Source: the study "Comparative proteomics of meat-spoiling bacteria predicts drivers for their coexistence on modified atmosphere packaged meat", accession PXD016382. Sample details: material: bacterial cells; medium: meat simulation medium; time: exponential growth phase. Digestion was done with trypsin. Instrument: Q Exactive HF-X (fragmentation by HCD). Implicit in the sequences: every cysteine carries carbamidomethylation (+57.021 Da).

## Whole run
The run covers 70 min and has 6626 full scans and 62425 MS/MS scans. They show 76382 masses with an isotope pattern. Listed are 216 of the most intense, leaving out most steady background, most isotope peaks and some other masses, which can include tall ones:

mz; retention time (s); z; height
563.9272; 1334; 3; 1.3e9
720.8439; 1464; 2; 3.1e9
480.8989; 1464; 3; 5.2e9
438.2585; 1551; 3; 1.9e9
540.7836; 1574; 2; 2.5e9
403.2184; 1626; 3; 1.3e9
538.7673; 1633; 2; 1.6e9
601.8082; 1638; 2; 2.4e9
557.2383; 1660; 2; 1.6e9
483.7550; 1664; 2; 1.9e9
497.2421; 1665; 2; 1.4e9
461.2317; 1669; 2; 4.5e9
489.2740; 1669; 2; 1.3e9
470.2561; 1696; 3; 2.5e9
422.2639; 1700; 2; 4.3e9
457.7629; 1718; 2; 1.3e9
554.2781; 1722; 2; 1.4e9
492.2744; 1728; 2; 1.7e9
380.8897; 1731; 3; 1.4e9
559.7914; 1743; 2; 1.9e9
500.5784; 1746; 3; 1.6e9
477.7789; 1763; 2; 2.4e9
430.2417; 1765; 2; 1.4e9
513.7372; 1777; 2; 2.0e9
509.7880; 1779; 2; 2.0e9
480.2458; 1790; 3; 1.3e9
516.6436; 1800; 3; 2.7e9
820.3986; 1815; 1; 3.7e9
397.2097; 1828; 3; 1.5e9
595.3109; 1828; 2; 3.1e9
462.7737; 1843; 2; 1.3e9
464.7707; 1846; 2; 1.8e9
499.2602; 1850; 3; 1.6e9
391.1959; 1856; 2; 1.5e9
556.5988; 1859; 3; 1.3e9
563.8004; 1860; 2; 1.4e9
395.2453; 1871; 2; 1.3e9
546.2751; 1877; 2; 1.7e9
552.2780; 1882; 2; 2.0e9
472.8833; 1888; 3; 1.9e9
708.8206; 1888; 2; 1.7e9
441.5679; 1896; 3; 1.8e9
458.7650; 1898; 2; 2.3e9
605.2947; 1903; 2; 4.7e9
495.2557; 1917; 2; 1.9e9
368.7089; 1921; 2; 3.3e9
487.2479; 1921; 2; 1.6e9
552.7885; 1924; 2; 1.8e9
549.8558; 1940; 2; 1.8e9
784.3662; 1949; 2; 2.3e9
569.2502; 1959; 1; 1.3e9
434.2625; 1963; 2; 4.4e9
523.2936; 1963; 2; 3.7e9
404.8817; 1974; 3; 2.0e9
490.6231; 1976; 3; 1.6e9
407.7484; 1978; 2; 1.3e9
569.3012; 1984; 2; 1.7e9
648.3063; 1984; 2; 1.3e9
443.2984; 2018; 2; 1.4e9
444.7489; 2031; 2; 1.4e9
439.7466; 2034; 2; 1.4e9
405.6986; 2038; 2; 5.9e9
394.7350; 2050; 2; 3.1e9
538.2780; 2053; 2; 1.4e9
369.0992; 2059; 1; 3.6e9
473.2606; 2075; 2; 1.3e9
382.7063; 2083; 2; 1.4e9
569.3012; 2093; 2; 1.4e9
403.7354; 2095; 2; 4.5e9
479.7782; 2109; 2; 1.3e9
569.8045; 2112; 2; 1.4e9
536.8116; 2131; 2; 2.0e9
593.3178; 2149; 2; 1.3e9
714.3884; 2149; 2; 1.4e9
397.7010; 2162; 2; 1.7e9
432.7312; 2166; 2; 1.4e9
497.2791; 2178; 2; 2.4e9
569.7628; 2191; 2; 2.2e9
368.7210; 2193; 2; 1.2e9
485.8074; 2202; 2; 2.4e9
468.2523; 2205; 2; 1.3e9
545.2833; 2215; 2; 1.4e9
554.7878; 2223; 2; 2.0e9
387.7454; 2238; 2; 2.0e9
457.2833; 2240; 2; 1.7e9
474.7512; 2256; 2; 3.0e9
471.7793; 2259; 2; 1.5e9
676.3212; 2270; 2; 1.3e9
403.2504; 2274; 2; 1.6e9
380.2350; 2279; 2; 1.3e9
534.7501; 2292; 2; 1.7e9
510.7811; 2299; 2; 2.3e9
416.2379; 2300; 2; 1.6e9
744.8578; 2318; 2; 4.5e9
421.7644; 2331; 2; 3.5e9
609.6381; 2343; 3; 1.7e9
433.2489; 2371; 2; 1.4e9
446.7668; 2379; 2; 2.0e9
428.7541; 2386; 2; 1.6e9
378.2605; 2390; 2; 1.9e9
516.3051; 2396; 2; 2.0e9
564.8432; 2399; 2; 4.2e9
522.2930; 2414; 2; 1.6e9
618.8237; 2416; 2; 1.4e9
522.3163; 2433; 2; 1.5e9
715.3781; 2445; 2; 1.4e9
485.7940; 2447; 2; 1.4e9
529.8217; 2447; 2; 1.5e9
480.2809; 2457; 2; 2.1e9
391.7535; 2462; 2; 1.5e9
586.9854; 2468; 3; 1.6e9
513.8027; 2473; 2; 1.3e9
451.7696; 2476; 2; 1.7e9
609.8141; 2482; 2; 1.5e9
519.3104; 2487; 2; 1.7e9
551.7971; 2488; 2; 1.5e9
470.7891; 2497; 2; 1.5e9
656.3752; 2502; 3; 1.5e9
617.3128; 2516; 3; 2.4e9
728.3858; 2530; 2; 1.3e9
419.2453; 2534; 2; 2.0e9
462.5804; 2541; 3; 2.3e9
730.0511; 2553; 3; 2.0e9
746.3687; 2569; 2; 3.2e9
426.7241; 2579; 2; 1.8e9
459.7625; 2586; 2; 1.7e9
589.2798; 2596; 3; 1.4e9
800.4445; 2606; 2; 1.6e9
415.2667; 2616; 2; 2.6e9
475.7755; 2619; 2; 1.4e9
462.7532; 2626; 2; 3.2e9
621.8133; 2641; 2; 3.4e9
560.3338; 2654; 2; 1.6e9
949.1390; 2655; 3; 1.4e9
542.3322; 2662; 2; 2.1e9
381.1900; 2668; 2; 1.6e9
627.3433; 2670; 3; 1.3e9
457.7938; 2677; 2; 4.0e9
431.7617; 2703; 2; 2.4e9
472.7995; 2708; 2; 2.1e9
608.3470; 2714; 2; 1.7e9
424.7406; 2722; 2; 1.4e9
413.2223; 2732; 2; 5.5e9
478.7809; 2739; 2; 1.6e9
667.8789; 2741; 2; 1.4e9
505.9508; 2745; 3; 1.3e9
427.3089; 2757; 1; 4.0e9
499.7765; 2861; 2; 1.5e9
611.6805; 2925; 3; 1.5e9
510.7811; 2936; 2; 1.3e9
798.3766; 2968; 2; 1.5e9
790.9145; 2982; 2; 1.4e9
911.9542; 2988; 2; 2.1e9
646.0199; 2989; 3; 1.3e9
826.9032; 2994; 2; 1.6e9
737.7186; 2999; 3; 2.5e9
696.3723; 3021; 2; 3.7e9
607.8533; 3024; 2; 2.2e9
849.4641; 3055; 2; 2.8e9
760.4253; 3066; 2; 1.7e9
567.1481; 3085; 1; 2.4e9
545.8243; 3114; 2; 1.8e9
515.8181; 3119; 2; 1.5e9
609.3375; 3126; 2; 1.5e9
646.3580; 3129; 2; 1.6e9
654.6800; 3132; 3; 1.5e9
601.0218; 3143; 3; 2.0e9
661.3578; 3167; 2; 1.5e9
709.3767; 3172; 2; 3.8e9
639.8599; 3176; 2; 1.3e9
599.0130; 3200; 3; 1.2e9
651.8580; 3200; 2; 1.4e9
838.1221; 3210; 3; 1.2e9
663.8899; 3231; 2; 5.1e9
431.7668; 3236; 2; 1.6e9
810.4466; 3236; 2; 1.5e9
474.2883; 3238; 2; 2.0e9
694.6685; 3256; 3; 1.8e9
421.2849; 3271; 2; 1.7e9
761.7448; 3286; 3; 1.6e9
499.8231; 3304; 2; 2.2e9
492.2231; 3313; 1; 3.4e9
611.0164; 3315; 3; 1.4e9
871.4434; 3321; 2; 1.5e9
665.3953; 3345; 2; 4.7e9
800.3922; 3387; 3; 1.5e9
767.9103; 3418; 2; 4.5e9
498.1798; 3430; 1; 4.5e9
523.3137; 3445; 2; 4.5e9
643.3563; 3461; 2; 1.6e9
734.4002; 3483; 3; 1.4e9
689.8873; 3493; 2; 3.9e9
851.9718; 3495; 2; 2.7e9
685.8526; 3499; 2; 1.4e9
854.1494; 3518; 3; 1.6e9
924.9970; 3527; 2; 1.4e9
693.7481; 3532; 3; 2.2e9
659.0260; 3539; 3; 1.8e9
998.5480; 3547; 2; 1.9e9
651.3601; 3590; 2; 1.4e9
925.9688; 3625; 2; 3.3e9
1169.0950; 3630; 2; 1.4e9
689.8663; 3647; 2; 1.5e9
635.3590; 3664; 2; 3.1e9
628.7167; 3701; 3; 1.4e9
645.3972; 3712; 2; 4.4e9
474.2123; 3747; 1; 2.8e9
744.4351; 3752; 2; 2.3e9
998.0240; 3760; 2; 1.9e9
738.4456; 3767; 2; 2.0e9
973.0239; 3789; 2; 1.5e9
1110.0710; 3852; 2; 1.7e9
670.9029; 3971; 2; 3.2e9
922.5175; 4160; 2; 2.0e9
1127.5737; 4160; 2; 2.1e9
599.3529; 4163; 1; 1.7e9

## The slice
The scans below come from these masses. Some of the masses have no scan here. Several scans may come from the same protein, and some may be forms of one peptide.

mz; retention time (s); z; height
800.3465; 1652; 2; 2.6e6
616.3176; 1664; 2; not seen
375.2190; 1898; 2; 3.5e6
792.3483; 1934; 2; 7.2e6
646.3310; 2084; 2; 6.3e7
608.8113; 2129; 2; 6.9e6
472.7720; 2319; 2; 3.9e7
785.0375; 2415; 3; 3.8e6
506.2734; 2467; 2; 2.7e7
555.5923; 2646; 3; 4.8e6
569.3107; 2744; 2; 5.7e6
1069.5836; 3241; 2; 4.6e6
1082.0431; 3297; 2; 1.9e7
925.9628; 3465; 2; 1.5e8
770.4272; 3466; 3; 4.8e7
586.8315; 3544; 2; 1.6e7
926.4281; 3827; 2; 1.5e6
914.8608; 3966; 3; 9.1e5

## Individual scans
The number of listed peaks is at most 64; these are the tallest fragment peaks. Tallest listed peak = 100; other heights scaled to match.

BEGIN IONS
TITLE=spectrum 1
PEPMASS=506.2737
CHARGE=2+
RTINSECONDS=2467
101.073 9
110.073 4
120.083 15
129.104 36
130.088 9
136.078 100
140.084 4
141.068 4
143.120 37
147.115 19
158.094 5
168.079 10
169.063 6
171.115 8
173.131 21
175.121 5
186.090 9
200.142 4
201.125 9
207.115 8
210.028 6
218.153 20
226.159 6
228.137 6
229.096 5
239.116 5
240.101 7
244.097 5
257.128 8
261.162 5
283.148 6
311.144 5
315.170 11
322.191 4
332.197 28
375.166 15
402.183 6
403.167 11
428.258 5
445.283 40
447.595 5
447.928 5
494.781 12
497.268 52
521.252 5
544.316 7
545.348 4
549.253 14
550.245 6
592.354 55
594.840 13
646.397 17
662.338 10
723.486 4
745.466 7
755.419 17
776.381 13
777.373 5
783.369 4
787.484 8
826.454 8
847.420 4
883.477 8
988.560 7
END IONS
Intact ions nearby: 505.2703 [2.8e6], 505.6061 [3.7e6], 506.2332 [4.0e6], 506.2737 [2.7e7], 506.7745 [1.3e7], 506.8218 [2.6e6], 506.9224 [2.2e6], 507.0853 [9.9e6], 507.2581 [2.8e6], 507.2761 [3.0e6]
Peak identities: 147.115 is y1; 218.153 is y2; 332.197 is y3; 445.283 is y4; 592.354 is y5; 755.419 is y6; 826.454 is y7; 883.477 is y8; 186.090 is b2; 257.128 is b3; 129.104 is y1-H2O; 130.088 is y1-NH3; 200.142 is y2-H2O; 201.125 is y2-NH3; 315.170 is y3-NH3; 428.258 is y4-NH3; 168.079 is b2-H2O; 169.063 is b2-NH3; 239.116 is b3-H2O; 240.101 is b3-NH3; 402.183 is b4-H2O; 403.167 is b4-NH3; 549.253 is b5-H2O; 662.338 is b6-H2O; 776.381 is b7-H2O; 777.373 is b7-NH3; 847.420 is b8-H2O; 101.073 is a1; 158.094 is a2; 497.268 is parent-H2O^2; 228.137 is int. LN; 261.162 is int. FL; 283.148 is int. YF-CO; 311.144 is int. YF; 120.083 is Imm-F; 136.078 is Imm-Y
Top hit: QGAYFLNAK
P(correct): 0.99
Source protein: Acetaldehyde dehydrogenase (Acetylating) (RAK27_04075, A0AAW9K6A1)

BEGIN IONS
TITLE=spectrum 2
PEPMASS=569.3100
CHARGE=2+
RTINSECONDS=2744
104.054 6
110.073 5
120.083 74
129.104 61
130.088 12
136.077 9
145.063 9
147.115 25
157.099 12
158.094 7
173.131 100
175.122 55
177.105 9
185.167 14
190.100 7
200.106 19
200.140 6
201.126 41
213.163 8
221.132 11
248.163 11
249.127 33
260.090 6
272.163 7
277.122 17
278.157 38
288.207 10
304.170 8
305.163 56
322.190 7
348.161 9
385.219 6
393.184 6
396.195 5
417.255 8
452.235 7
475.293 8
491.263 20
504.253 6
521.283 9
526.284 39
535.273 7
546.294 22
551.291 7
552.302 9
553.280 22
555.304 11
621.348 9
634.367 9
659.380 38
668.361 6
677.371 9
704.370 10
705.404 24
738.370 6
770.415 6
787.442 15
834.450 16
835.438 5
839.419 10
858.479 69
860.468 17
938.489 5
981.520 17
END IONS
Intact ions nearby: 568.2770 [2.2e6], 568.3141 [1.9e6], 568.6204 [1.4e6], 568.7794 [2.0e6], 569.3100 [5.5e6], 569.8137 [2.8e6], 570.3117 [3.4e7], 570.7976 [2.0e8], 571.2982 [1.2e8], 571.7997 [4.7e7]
Peak identities: 147.115 is y1; 278.157 is y2; 393.184 is y3; 521.283 is y4; 634.367 is y5; 705.404 is y6; 834.450 is y7; 981.520 is y8; 491.263 is y8^2; 157.099 is b2; 304.170 is b3; 504.253 is b5; 860.468 is b8; 130.088 is y1-NH3; 129.104 is a2; 348.161 is int. FEA; 104.054 is Imm-M; 120.083 is Imm-F
Top hit: GVFEAIKDMK
P(correct): 0.99
Source protein: Acetaldehyde dehydrogenase (Acetylating) (RAK27_04075, A0AAW9K6A1)

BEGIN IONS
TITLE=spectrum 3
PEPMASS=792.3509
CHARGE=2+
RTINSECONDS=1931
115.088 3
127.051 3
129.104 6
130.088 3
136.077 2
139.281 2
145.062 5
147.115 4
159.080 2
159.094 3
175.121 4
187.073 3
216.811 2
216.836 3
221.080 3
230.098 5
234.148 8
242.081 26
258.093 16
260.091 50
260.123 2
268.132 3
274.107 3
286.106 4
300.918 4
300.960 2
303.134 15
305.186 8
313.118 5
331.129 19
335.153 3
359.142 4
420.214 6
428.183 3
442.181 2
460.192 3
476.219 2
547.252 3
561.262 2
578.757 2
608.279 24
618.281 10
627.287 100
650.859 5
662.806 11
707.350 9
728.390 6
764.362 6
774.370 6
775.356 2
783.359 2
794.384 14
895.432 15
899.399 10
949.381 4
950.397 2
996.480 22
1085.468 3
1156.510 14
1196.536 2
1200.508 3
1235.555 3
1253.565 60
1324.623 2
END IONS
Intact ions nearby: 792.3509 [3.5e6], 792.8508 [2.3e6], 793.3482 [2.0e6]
Peak identities: 147.115 is y1; 234.148 is y2; 305.186 is y3; 420.214 is y4; 608.279 is y6; 707.350 is y7; 794.384 is y8; 895.432 is y9; 996.480 is y10; 1156.510 is y11; 578.757 is y11^2; 1253.565 is y12; 627.287 is y12^2; 662.806 is y13^2; 145.062 is b2; 260.091 is b3; 331.129 is b4; 428.183 is b5; 129.104 is y1-H2O; 130.088 is y1-NH3; 1235.555 is y12-H2O; 618.281 is y12-H2O^2; 127.051 is b2-H2O; 242.081 is b3-H2O; 313.118 is b4-H2O; 303.134 is a4; 159.080 is int. AS; 187.073 is int. DA; 230.098 is int. PC-CO; 258.093 is int. PC; 274.107 is int. SDA; 359.142 is int. PCT; 460.192 is int. PCTT
Top hit: GSDAPCTTSVGMDASK
P(correct): 0.99
Source protein: Acetaldehyde dehydrogenase (Acetylating) (RAK27_04075, A0AAW9K6A1)

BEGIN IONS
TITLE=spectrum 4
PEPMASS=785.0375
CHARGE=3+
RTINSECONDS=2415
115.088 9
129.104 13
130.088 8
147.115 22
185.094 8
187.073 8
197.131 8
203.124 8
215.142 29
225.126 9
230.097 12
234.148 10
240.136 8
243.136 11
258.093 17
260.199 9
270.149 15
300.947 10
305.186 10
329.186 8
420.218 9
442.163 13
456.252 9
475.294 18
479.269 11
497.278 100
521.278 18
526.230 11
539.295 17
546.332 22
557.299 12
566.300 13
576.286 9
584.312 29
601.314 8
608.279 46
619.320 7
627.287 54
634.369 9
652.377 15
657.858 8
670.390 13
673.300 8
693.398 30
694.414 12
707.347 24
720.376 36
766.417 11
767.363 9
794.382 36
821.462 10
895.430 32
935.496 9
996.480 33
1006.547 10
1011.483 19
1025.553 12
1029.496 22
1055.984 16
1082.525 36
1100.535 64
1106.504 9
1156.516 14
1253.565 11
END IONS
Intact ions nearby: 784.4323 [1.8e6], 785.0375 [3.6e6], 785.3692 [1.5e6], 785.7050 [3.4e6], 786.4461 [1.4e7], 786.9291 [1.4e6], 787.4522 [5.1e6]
Relative to scan 3, the neutral mass is about 769.40 Da heavier. Recurring here: that scan's y6, y7, y8, y9, y10, y11, y12 and y12^2. Moved by the same mass: scan 3's b3 to 1029.496 (b9 here), b4 to 1100.535 (b10 here).
Peak identities: 147.115 is y1; 234.148 is y2; 305.186 is y3; 420.218 is y4; 608.279 is y6; 707.347 is y7; 794.382 is y8; 895.430 is y9; 996.480 is y10; 1156.516 is y11; 1253.565 is y12; 627.287 is y12^2; 1055.984 is y20^2; 243.136 is b2; 1029.496 is b9; 1100.535 is b10; 129.104 is y1-H2O; 130.088 is y1-NH3; 225.126 is b2-H2O; 1011.483 is b9-H2O; 1082.525 is b10-H2O; 215.142 is a2; 187.073 is int. DA; 230.097 is int. PC-CO; 258.093 is int. PC
Top hit: ELEELRGSDAPCTTSVGMDASK
P(correct): 0.99
Source protein: Acetaldehyde dehydrogenase (Acetylating) (RAK27_04075, A0AAW9K6A1)

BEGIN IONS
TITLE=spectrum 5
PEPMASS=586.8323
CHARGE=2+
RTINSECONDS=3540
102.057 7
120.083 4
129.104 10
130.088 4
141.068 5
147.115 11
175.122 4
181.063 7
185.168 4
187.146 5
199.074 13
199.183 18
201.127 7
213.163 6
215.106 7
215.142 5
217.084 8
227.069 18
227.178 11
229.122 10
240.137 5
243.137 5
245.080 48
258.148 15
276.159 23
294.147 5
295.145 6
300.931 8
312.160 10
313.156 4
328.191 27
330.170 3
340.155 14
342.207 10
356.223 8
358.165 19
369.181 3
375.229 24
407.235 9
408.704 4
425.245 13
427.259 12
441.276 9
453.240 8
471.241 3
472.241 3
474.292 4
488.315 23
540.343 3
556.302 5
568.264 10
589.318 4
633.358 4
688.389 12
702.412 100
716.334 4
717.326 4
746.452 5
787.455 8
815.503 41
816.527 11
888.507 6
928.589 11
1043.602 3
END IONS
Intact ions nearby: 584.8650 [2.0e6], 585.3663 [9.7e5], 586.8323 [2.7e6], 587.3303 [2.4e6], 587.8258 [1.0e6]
Peak identities: 147.115 is y1; 276.159 is y2; 375.229 is y3; 488.315 is y4; 702.412 is y6; 815.503 is y7; 928.589 is y8; 245.080 is b2; 358.165 is b3; 129.104 is y1-H2O; 130.088 is y1-NH3; 258.148 is y2-H2O; 227.069 is b2-H2O; 340.155 is b3-H2O; 453.240 is b4-H2O; 568.264 is b5-H2O; 102.057 is a1; 217.084 is a2; 330.170 is a3; 185.168 is int. VL-CO; 199.183 is int. LI-CO; 201.127 is int. DL-CO; 213.163 is int. VL; 215.106 is int. DV; 227.178 is int. LI; 229.122 is int. DL; 328.191 is int. IDV; 342.207 is int. DLI; 427.259 is int. DVLV; 441.276 is int. LIDV
Top hit: EDLIDVLVEK
P(correct): 0.99
Source protein: Acetaldehyde dehydrogenase (Acetylating) (RAK27_04075, A0AAW9K6A1)
Probably co-isolated: GDLTVVDWLR, 2+, precursor 587.32. Ions: 175.122 is y1; 474.292 is y3; 589.318 is y4; 688.389 is y5; 787.455 is y6; 888.507 is y7

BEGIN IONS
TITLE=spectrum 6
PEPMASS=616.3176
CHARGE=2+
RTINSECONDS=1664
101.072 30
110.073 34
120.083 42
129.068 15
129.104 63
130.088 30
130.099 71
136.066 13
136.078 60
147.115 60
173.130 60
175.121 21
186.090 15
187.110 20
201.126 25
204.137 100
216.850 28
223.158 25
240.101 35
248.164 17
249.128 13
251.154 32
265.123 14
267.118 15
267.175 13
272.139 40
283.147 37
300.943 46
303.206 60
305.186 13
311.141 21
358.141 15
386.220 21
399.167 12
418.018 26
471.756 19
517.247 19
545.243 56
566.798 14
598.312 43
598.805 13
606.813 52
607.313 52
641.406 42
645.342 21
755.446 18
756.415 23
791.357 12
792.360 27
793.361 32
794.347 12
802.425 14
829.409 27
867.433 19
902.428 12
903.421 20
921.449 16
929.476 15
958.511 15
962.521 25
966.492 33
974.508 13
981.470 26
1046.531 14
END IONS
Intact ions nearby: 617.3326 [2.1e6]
Peak identities: 147.115 is y1; 204.137 is y2; 303.206 is y3; 641.406 is y6; 755.446 is y7; 1046.531 is y10; 186.090 is b2; 129.104 is y1-H2O; 130.088 is y1-NH3; 187.110 is y2-NH3; 607.313 is parent-H2O^2; 101.072 is Imm-Q
Top hit: ANGSM[+15.9949]NPQIVGK
P(correct): 0.99
Source protein: Acetaldehyde dehydrogenase (Acetylating) (RAK27_04075, A0AAW9K6A1)

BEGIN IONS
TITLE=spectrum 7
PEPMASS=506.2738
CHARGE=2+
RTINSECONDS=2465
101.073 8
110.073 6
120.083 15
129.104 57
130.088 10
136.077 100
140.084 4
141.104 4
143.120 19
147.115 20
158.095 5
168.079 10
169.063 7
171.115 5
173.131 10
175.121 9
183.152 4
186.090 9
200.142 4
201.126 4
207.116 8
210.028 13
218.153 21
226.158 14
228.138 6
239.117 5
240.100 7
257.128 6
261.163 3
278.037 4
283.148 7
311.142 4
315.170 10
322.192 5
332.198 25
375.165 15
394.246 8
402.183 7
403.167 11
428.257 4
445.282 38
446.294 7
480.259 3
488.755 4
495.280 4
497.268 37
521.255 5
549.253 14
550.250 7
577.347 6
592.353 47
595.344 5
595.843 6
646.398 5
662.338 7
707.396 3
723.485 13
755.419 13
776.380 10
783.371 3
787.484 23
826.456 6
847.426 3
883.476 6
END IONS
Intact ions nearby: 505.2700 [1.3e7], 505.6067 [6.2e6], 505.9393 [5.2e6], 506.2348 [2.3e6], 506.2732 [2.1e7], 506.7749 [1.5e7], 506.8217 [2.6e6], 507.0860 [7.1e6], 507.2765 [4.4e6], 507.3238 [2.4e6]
Same precursor as scan 1 and at about the same time. Recurring here: that scan's y1, y2, y3, y4, y5, y6, y7 and y8.
Peak identities: 147.115 is y1; 218.153 is y2; 332.198 is y3; 445.282 is y4; 592.353 is y5; 755.419 is y6; 826.456 is y7; 883.476 is y8; 186.090 is b2; 257.128 is b3; 129.104 is y1-H2O; 130.088 is y1-NH3; 200.142 is y2-H2O; 201.126 is y2-NH3; 315.170 is y3-NH3; 428.257 is y4-NH3; 168.079 is b2-H2O; 169.063 is b2-NH3; 239.117 is b3-H2O; 240.100 is b3-NH3; 402.183 is b4-H2O; 403.167 is b4-NH3; 549.253 is b5-H2O; 662.338 is b6-H2O; 776.380 is b7-H2O; 847.426 is b8-H2O; 101.073 is a1; 158.095 is a2; 497.268 is parent-H2O^2; 228.138 is int. LN; 261.163 is int. FL; 283.148 is int. YF-CO; 311.142 is int. YF; 120.083 is Imm-F; 136.077 is Imm-Y
Top hit: QGAYFLNAK
P(correct): 0.99
Source protein: Acetaldehyde dehydrogenase (Acetylating) (RAK27_04075, A0AAW9K6A1)

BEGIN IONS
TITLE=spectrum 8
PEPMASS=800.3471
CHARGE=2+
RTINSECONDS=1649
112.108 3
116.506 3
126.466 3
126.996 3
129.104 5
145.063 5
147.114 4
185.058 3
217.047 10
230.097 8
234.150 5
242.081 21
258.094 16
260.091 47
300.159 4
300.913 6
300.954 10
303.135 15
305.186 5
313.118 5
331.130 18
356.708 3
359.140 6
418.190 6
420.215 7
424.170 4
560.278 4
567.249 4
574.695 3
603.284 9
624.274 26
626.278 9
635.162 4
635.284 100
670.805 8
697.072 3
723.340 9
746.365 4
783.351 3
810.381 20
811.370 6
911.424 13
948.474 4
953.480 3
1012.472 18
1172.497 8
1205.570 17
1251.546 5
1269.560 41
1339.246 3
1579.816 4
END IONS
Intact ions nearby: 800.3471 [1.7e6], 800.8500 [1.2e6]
Against scan 3, this peptide measures about 15.99 Da heavier. The peaks in common include scan 3's b2, b3, b4, y1, y2, y3 and y4. Shifted by that mass: scan 3's y6 to 624.274, y7 to 723.340, y8 to 810.381, y9 to 911.424, y10 to 1012.472.
Peak identities: 147.114 is y1; 234.150 is y2; 305.186 is y3; 420.215 is y4; 567.249 is y5; 624.274 is y6; 723.340 is y7; 810.381 is y8; 911.424 is y9; 1012.472 is y10; 1172.497 is y11; 1269.560 is y12; 635.284 is y12^2; 670.805 is y13^2; 145.063 is b2; 260.091 is b3; 331.130 is b4; 129.104 is y1-H2O; 560.278 is y6-CH4SO; 948.474 is y10-CH4SO; 1251.546 is y12-H2O; 603.284 is y12-CH4SO^2; 626.278 is y12-H2O^2; 242.081 is b3-H2O; 313.118 is b4-H2O; 303.135 is a4; 230.097 is int. PC-CO; 258.094 is int. PC; 359.140 is int. PCT
Top hit: GSDAPCTTSVGM[+15.9949]DASK
P(correct): 0.99
Source protein: Acetaldehyde dehydrogenase (Acetylating) (RAK27_04075, A0AAW9K6A1)

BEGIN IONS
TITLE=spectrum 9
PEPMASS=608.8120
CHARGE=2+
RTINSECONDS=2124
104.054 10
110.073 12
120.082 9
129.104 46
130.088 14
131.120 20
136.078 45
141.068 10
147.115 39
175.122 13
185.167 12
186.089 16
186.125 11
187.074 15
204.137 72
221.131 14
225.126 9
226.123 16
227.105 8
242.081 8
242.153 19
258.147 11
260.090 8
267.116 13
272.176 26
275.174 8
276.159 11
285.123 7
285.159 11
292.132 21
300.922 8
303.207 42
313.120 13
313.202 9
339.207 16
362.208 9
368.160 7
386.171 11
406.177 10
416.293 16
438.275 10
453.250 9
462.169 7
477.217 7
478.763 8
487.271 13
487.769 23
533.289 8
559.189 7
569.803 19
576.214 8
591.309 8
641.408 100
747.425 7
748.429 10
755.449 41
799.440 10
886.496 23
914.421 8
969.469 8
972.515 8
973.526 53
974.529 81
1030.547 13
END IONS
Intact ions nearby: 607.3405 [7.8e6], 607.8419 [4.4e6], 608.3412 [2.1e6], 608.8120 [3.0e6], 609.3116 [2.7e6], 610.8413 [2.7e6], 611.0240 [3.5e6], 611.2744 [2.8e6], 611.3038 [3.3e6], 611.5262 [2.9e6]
Compared with scan 6, this peptide measures about 15.01 Da lighter. The peaks in common include that scan's y1, y2, y3, y6 and y7.
Peak identities: 147.115 is y1; 204.137 is y2; 303.207 is y3; 416.293 is y4; 641.408 is y6; 755.449 is y7; 886.496 is y8; 973.526 is y9; 487.271 is y9^2; 1030.547 is y10; 187.074 is b2; 462.169 is b5; 576.214 is b6; 914.421 is b9; 129.104 is y1-H2O; 130.088 is y1-NH3; 186.125 is y2-H2O; 313.120 is b4-H2O; 559.189 is b6-NH3; 226.123 is int. PQ; 242.081 is int. N[+0.9840]GS-H2O; 242.153 is int. QI; 260.090 is int. N[+0.9840]GS; 339.207 is int. PQI; 438.275 is int. PQIV; 453.250 is int. NPQI; 104.054 is Imm-M
Top hit: AN[+0.9840]GSMNPQIVGK
P(correct): 0.98
Source protein: Acetaldehyde dehydrogenase (Acetylating) (RAK27_04075, A0AAW9K6A1)

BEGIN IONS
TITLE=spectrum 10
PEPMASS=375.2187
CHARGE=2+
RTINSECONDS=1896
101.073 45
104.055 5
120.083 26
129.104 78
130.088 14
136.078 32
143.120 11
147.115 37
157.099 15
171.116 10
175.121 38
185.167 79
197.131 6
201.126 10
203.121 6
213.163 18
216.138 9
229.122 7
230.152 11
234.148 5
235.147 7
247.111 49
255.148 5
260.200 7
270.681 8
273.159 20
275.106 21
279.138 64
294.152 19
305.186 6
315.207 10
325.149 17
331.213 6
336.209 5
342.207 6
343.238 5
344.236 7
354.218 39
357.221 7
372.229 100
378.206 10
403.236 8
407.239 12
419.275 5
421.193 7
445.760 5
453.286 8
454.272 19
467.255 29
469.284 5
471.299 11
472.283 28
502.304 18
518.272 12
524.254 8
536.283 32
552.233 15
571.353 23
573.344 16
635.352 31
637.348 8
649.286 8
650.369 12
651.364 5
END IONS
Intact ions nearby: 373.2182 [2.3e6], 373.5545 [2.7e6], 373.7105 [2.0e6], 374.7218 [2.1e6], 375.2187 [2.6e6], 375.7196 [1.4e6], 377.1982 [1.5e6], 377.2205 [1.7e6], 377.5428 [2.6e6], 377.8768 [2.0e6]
Peak identities: 279.138 is y2; 378.206 is y3; 157.099 is b2; 372.229 is b4; 471.299 is b5; 354.218 is b4-H2O; 453.286 is b5-H2O; 454.272 is b5-NH3; 129.104 is a2; 216.138 is a3; 344.236 is a4; 255.148 is int. GSK-H2O; 273.159 is int. GSK; 315.207 is int. SKV; 136.078 is Imm-Y
Top hit: VGSKVPY
P(correct): 0.60
Source protein: Acetaldehyde dehydrogenase (Acetylating) (RAK27_04075, A0AAW9K6A1), if the peptide is right

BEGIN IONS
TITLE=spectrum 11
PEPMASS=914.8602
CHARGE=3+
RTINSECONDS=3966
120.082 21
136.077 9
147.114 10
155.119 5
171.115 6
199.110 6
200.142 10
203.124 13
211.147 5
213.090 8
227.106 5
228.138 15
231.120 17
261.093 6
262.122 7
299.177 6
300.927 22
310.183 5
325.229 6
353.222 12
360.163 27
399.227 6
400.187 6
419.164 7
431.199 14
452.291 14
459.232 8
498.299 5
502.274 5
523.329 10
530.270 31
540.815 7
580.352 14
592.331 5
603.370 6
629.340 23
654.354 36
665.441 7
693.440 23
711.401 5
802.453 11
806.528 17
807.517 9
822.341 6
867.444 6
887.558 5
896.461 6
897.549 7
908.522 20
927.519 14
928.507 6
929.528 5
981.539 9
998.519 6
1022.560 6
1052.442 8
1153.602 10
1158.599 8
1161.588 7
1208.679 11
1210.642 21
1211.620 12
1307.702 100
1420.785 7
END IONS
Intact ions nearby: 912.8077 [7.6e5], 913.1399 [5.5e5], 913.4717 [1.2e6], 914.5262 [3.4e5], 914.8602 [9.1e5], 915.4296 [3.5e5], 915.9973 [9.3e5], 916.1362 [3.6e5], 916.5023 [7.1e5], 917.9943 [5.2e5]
Peak identities: 147.114 is y1; 310.183 is y2; 908.522 is y8; 1022.560 is y9; 1210.642 is y11; 1307.702 is y12; 654.354 is y12^2; 1420.785 is y13; 231.120 is b2; 360.163 is b3; 459.232 is b4; 530.270 is b5; 629.340 is b6; 1208.679 is b13; 203.124 is a2; 502.274 is a5; 171.115 is int. VA; 199.110 is int. PT; 211.147 is int. IP; 228.138 is int. VAG; 261.093 is int. ME; 353.222 is int. VPVG; 399.227 is int. EVAV; 400.187 is int. PSTN; 431.199 is int. MEVA; 452.291 is int. PVGVV; 523.329 is int. PVGVVA; 136.077 is Imm-Y
Top hit: VMEVAVPVGVVAGLIPSTNPTSTVIYK at M+1
P(correct): 0.99
Source protein: Acetaldehyde dehydrogenase (Acetylating) (RAK27_04075, A0AAW9K6A1)

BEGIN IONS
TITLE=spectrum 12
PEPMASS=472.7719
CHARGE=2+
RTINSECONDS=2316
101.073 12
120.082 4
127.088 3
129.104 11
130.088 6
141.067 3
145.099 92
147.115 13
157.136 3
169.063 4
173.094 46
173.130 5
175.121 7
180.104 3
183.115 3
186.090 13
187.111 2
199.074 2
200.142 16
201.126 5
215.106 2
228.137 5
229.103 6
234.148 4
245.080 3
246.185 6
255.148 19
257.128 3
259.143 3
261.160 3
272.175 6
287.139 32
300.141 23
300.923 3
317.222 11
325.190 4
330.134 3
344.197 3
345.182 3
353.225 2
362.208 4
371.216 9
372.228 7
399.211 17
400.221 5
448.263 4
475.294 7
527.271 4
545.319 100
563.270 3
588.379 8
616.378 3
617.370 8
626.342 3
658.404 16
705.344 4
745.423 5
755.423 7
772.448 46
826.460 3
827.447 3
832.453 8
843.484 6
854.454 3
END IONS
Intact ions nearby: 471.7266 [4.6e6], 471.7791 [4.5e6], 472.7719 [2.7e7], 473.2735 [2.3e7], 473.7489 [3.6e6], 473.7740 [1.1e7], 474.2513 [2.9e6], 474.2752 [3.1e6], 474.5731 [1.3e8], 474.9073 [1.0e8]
Peak identities: 147.115 is y1; 246.185 is y2; 317.222 is y3; 448.263 is y4; 545.319 is y5; 658.404 is y6; 772.448 is y7; 843.484 is y8; 173.094 is b2; 287.139 is b3; 400.221 is b4; 129.104 is y1-H2O; 130.088 is y1-NH3; 755.423 is y7-NH3; 826.460 is y8-NH3; 145.099 is a2; 259.143 is a3; 372.228 is a4; 186.090 is int. AN; 200.142 is int. NI-CO; 228.137 is int. NI; 229.103 is int. PM; 300.141 is int. PMA; 325.190 is int. NIP; 399.211 is int. PMAV
Top hit: TANIPMAVK
P(correct): 0.99
Source protein: Acetaldehyde dehydrogenase (Acetylating) (RAK27_04075, A0AAW9K6A1)

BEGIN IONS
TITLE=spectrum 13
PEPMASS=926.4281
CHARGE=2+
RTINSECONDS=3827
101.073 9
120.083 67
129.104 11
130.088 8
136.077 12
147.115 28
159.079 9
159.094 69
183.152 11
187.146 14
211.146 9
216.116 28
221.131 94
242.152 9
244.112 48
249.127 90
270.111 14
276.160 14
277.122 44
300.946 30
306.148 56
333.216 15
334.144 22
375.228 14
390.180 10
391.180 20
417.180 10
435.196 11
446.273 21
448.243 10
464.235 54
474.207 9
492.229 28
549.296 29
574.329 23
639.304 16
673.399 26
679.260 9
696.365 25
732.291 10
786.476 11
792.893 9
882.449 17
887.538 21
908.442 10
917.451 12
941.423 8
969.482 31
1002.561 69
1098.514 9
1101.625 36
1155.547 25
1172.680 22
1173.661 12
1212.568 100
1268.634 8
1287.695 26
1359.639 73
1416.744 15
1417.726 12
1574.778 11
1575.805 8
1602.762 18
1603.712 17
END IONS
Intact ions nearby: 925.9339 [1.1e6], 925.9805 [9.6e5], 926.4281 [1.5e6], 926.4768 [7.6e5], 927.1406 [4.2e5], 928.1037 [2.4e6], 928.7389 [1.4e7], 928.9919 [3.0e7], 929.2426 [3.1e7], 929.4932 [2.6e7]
Peak identities: -
Top hit: unidentified

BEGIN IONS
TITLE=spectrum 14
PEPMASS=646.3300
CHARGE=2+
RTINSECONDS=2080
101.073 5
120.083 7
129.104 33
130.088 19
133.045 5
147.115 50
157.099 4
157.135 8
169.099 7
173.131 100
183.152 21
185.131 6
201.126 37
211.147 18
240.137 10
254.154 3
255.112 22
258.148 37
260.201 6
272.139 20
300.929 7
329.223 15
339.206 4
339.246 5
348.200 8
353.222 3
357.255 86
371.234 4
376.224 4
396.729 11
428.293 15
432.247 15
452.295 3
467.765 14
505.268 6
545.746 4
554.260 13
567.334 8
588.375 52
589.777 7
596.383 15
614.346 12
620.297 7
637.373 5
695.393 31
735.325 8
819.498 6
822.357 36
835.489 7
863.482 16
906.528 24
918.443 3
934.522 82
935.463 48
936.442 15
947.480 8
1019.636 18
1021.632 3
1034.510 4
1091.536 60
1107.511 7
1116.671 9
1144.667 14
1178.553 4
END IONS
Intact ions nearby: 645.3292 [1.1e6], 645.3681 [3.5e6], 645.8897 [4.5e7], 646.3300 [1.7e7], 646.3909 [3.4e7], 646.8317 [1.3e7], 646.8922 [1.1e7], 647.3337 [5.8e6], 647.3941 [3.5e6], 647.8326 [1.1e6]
Peak identities: 147.115 is y1; 376.224 is y3; 505.268 is y4; 620.297 is y5; 735.325 is y6; 822.357 is y7; 1034.510 is y9; 1091.536 is y10; 201.126 is b2; 258.148 is b3; 129.104 is y1-H2O; 130.088 is y1-NH3; 240.137 is b3-H2O; 339.206 is b4-H2O; 452.295 is b5-H2O; 173.131 is a2; 101.073 is Imm-Q
Top hit: TVGVLSDDEQTK
P(correct): 0.98
Source protein: Acetaldehyde dehydrogenase (Acetylating) (RAK27_04075, A0AAW9K6A1)
Probably co-isolated: DRPVVQPAAPIK, 2+, precursor 645.89. Ions: 260.201 is y2; 272.139 is b2; 357.255 is y3; 428.293 is y4; 567.334 is b5; 596.383 is y6; 695.393 is b6; 863.482 is b8; 934.522 is b9; 1019.636 is y10; 1144.667 is b11

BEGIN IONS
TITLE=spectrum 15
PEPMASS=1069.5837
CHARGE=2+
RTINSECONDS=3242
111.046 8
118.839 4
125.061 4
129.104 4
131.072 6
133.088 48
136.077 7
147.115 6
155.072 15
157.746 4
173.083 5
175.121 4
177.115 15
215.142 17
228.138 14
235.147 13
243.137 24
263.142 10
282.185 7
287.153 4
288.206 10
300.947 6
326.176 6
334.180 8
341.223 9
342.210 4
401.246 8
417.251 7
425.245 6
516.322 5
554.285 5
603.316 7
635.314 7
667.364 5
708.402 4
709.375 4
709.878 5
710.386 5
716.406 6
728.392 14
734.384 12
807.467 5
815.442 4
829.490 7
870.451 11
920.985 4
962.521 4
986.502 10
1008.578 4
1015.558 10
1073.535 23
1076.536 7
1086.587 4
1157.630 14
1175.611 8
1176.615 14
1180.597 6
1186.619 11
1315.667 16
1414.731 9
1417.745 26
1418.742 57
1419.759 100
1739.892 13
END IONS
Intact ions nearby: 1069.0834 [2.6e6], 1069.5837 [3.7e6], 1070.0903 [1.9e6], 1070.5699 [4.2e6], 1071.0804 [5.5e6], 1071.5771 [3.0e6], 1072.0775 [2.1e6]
Peak identities: -
Top hit: not identified

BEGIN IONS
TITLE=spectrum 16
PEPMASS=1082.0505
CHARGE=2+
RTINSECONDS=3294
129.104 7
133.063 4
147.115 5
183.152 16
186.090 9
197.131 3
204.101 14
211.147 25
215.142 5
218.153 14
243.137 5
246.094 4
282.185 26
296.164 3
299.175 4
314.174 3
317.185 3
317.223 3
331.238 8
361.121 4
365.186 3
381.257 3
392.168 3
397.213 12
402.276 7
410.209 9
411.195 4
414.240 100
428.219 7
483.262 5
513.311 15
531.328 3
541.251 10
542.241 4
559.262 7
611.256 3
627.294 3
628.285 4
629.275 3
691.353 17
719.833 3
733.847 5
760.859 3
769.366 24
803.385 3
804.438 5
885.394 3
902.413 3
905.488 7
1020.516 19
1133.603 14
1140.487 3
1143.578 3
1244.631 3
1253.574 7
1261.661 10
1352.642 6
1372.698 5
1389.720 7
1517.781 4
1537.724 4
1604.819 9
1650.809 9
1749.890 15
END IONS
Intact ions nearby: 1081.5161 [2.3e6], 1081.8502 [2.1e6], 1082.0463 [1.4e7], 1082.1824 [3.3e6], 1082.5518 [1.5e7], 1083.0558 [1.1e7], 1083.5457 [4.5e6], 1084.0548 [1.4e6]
Peak identities: 147.115 is y1; 218.153 is y2; 331.238 is y3; 402.276 is y4; 691.353 is y6; 804.438 is y7; 905.488 is y8; 1020.516 is y9; 1133.603 is y10; 1261.661 is y11; 1389.720 is y12; 1517.781 is y13; 1604.819 is y14; 243.137 is b2; 314.174 is b3; 428.219 is b4; 559.262 is b5; 902.413 is b8; 129.104 is y1-H2O; 513.311 is y5-H2O; 1244.631 is y11-NH3; 1372.698 is y12-NH3; 296.164 is b3-H2O; 410.209 is b4-H2O; 411.195 is b4-NH3; 541.251 is b5-H2O; 628.285 is b6-H2O; 885.394 is b8-NH3; 215.142 is a2; 299.175 is int. LAN; 361.121 is int. CEA
Top hit: ELANMSQQQIDTICEAIAK
P(correct): 0.90
Source protein: Acetaldehyde dehydrogenase (Acetylating) (RAK27_04075, A0AAW9K6A1)

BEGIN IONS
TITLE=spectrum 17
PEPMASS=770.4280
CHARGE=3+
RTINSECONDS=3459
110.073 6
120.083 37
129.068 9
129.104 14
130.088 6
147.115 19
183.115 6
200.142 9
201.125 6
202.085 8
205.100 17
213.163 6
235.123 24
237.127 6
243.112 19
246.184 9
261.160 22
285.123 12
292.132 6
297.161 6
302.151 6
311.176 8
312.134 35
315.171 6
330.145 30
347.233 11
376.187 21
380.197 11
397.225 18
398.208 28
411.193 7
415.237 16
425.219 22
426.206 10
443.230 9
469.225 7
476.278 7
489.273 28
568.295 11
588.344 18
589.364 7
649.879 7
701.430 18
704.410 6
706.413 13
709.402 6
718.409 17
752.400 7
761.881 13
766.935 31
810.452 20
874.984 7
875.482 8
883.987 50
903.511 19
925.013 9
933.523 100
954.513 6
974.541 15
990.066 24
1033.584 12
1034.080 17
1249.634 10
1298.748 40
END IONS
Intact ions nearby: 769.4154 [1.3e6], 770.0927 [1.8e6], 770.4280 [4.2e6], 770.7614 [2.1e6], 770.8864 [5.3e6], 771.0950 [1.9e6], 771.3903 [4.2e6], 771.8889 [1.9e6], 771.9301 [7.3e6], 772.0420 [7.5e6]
Peak identities: 147.115 is y1; 246.184 is y2; 347.233 is y3; 476.278 is y4; 589.364 is y5; 1298.748 is y12; 649.879 is y12^2; 718.409 is y13^2; 766.935 is y14^2; 810.452 is y15^2; 883.987 is y16^2; 933.523 is y17^2; 990.066 is y18^2; 1033.584 is y19^2; 129.068 is b2; 243.112 is b3; 330.145 is b4; 443.230 is b5; 129.104 is y1-H2O; 130.088 is y1-NH3; 709.402 is y13-H2O^2; 874.984 is y16-H2O^2; 875.482 is y16-NH3^2; 925.013 is y17-NH3^2; 312.134 is b4-H2O; 425.219 is b5-H2O; 426.206 is b5-NH3; 302.151 is a4; 415.237 is a5; 183.115 is int. SI-H2O; 201.125 is int. SI; 202.085 is int. NS; 213.163 is int. IV; 235.123 is int. PH; 297.161 is int. NSI-H2O; 315.171 is int. NSI; 469.225 is int. FSPH; 110.073 is Imm-H; 120.083 is Imm-F; 1034.080 is y19^2 isotope
Top hit: AGNSIVFSPHPNALNSILETVK at M+1
P(correct): 0.99
Source protein: Acetaldehyde dehydrogenase (Acetylating) (RAK27_04075, A0AAW9K6A1)

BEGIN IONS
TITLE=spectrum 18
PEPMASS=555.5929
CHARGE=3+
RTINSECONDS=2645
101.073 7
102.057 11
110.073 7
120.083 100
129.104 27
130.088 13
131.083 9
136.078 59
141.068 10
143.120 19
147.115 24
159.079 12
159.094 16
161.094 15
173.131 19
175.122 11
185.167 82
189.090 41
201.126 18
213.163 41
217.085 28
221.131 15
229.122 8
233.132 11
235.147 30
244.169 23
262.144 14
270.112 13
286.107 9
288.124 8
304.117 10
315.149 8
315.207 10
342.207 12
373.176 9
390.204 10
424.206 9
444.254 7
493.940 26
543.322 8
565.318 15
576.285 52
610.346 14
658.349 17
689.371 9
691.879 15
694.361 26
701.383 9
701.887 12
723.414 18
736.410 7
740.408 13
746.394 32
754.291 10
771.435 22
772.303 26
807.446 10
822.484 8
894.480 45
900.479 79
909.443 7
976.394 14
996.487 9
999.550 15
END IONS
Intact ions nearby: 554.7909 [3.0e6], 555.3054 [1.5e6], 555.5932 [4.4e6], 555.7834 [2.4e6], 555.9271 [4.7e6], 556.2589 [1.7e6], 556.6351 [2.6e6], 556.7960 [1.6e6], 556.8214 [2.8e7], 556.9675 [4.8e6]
Peak identities: 147.115 is y1; 262.144 is y2; 390.204 is y3; 576.285 is y4; 689.371 is y5; 746.394 is y6; 772.303 is b7; 976.394 is b9; 129.104 is y1-H2O; 130.088 is y1-NH3; 373.176 is y3-NH3; 754.291 is b7-H2O; 270.112 is int. ETG-H2O; 288.124 is int. ETG; 101.073 is Imm-Q; 102.057 is Imm-E; 110.073 is Imm-H; 120.083 is Imm-F; 159.094 is Imm-W
Top hit: M[+15.9949]AHEETGFGIWQDK
P(correct): 0.99
Source protein: Acetaldehyde dehydrogenase (Acetylating) (RAK27_04075, A0AAW9K6A1)
Probably co-isolated: SESLENYIR, 2+, precursor 555.78. Ions: 175.122 is y1; 217.085 is b2; 304.117 is b3; 565.318 is y4; 694.361 is y5; 807.446 is y6; 894.480 is y7

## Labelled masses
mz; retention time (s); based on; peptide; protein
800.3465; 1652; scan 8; GSDAPCTTSVGM[+15.9949]DASK; Acetaldehyde dehydrogenase (Acetylating) (A0AAW9K6A1)
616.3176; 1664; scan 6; ANGSM[+15.9949]NPQIVGK; Acetaldehyde dehydrogenase (Acetylating) (A0AAW9K6A1)
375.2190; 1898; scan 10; VGSKVPY (uncertain); Acetaldehyde dehydrogenase (Acetylating) (A0AAW9K6A1), if the peptide is right
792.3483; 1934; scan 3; GSDAPCTTSVGMDASK; Acetaldehyde dehydrogenase (Acetylating) (A0AAW9K6A1)
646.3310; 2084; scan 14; TVGVLSDDEQTK; Acetaldehyde dehydrogenase (Acetylating) (A0AAW9K6A1)
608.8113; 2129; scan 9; AN[+0.9840]GSMNPQIVGK; Acetaldehyde dehydrogenase (Acetylating) (A0AAW9K6A1)
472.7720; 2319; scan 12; TANIPMAVK; Acetaldehyde dehydrogenase (Acetylating) (A0AAW9K6A1)
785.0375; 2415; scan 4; ELEELRGSDAPCTTSVGMDASK; Acetaldehyde dehydrogenase (Acetylating) (A0AAW9K6A1)
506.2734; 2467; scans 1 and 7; QGAYFLNAK; Acetaldehyde dehydrogenase (Acetylating) (A0AAW9K6A1)
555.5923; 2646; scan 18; M[+15.9949]AHEETGFGIWQDK; Acetaldehyde dehydrogenase (Acetylating) (A0AAW9K6A1)
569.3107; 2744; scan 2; GVFEAIKDMK; Acetaldehyde dehydrogenase (Acetylating) (A0AAW9K6A1)
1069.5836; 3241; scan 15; no label; -
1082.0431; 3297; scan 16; ELANMSQQQIDTICEAIAK; Acetaldehyde dehydrogenase (Acetylating) (A0AAW9K6A1)
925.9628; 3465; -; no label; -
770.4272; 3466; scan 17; AGNSIVFSPHPNALNSILETVK at M+1; Acetaldehyde dehydrogenase (Acetylating) (A0AAW9K6A1)
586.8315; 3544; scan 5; EDLIDVLVEK; Acetaldehyde dehydrogenase (Acetylating) (A0AAW9K6A1)
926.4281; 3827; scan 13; no label; -
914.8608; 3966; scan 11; VMEVAVPVGVVAGLIPSTNPTSTVIYK at M+1; Acetaldehyde dehydrogenase (Acetylating) (A0AAW9K6A1)

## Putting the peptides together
- Scans 1, 2, 3, 4, 5, 6, 7, 8, 9, 11, 12, 14, 16, 17 and 18: 12 peptides of Acetaldehyde dehydrogenase (Acetylating) (RAK27_04075, A0AAW9K6A1). These scans cover residues 27-45, 57-70, 80-128, 135-156, 229-237, 274-282, 294-305 and 451-482 of its 488 residues. Scan 10 may belong here too.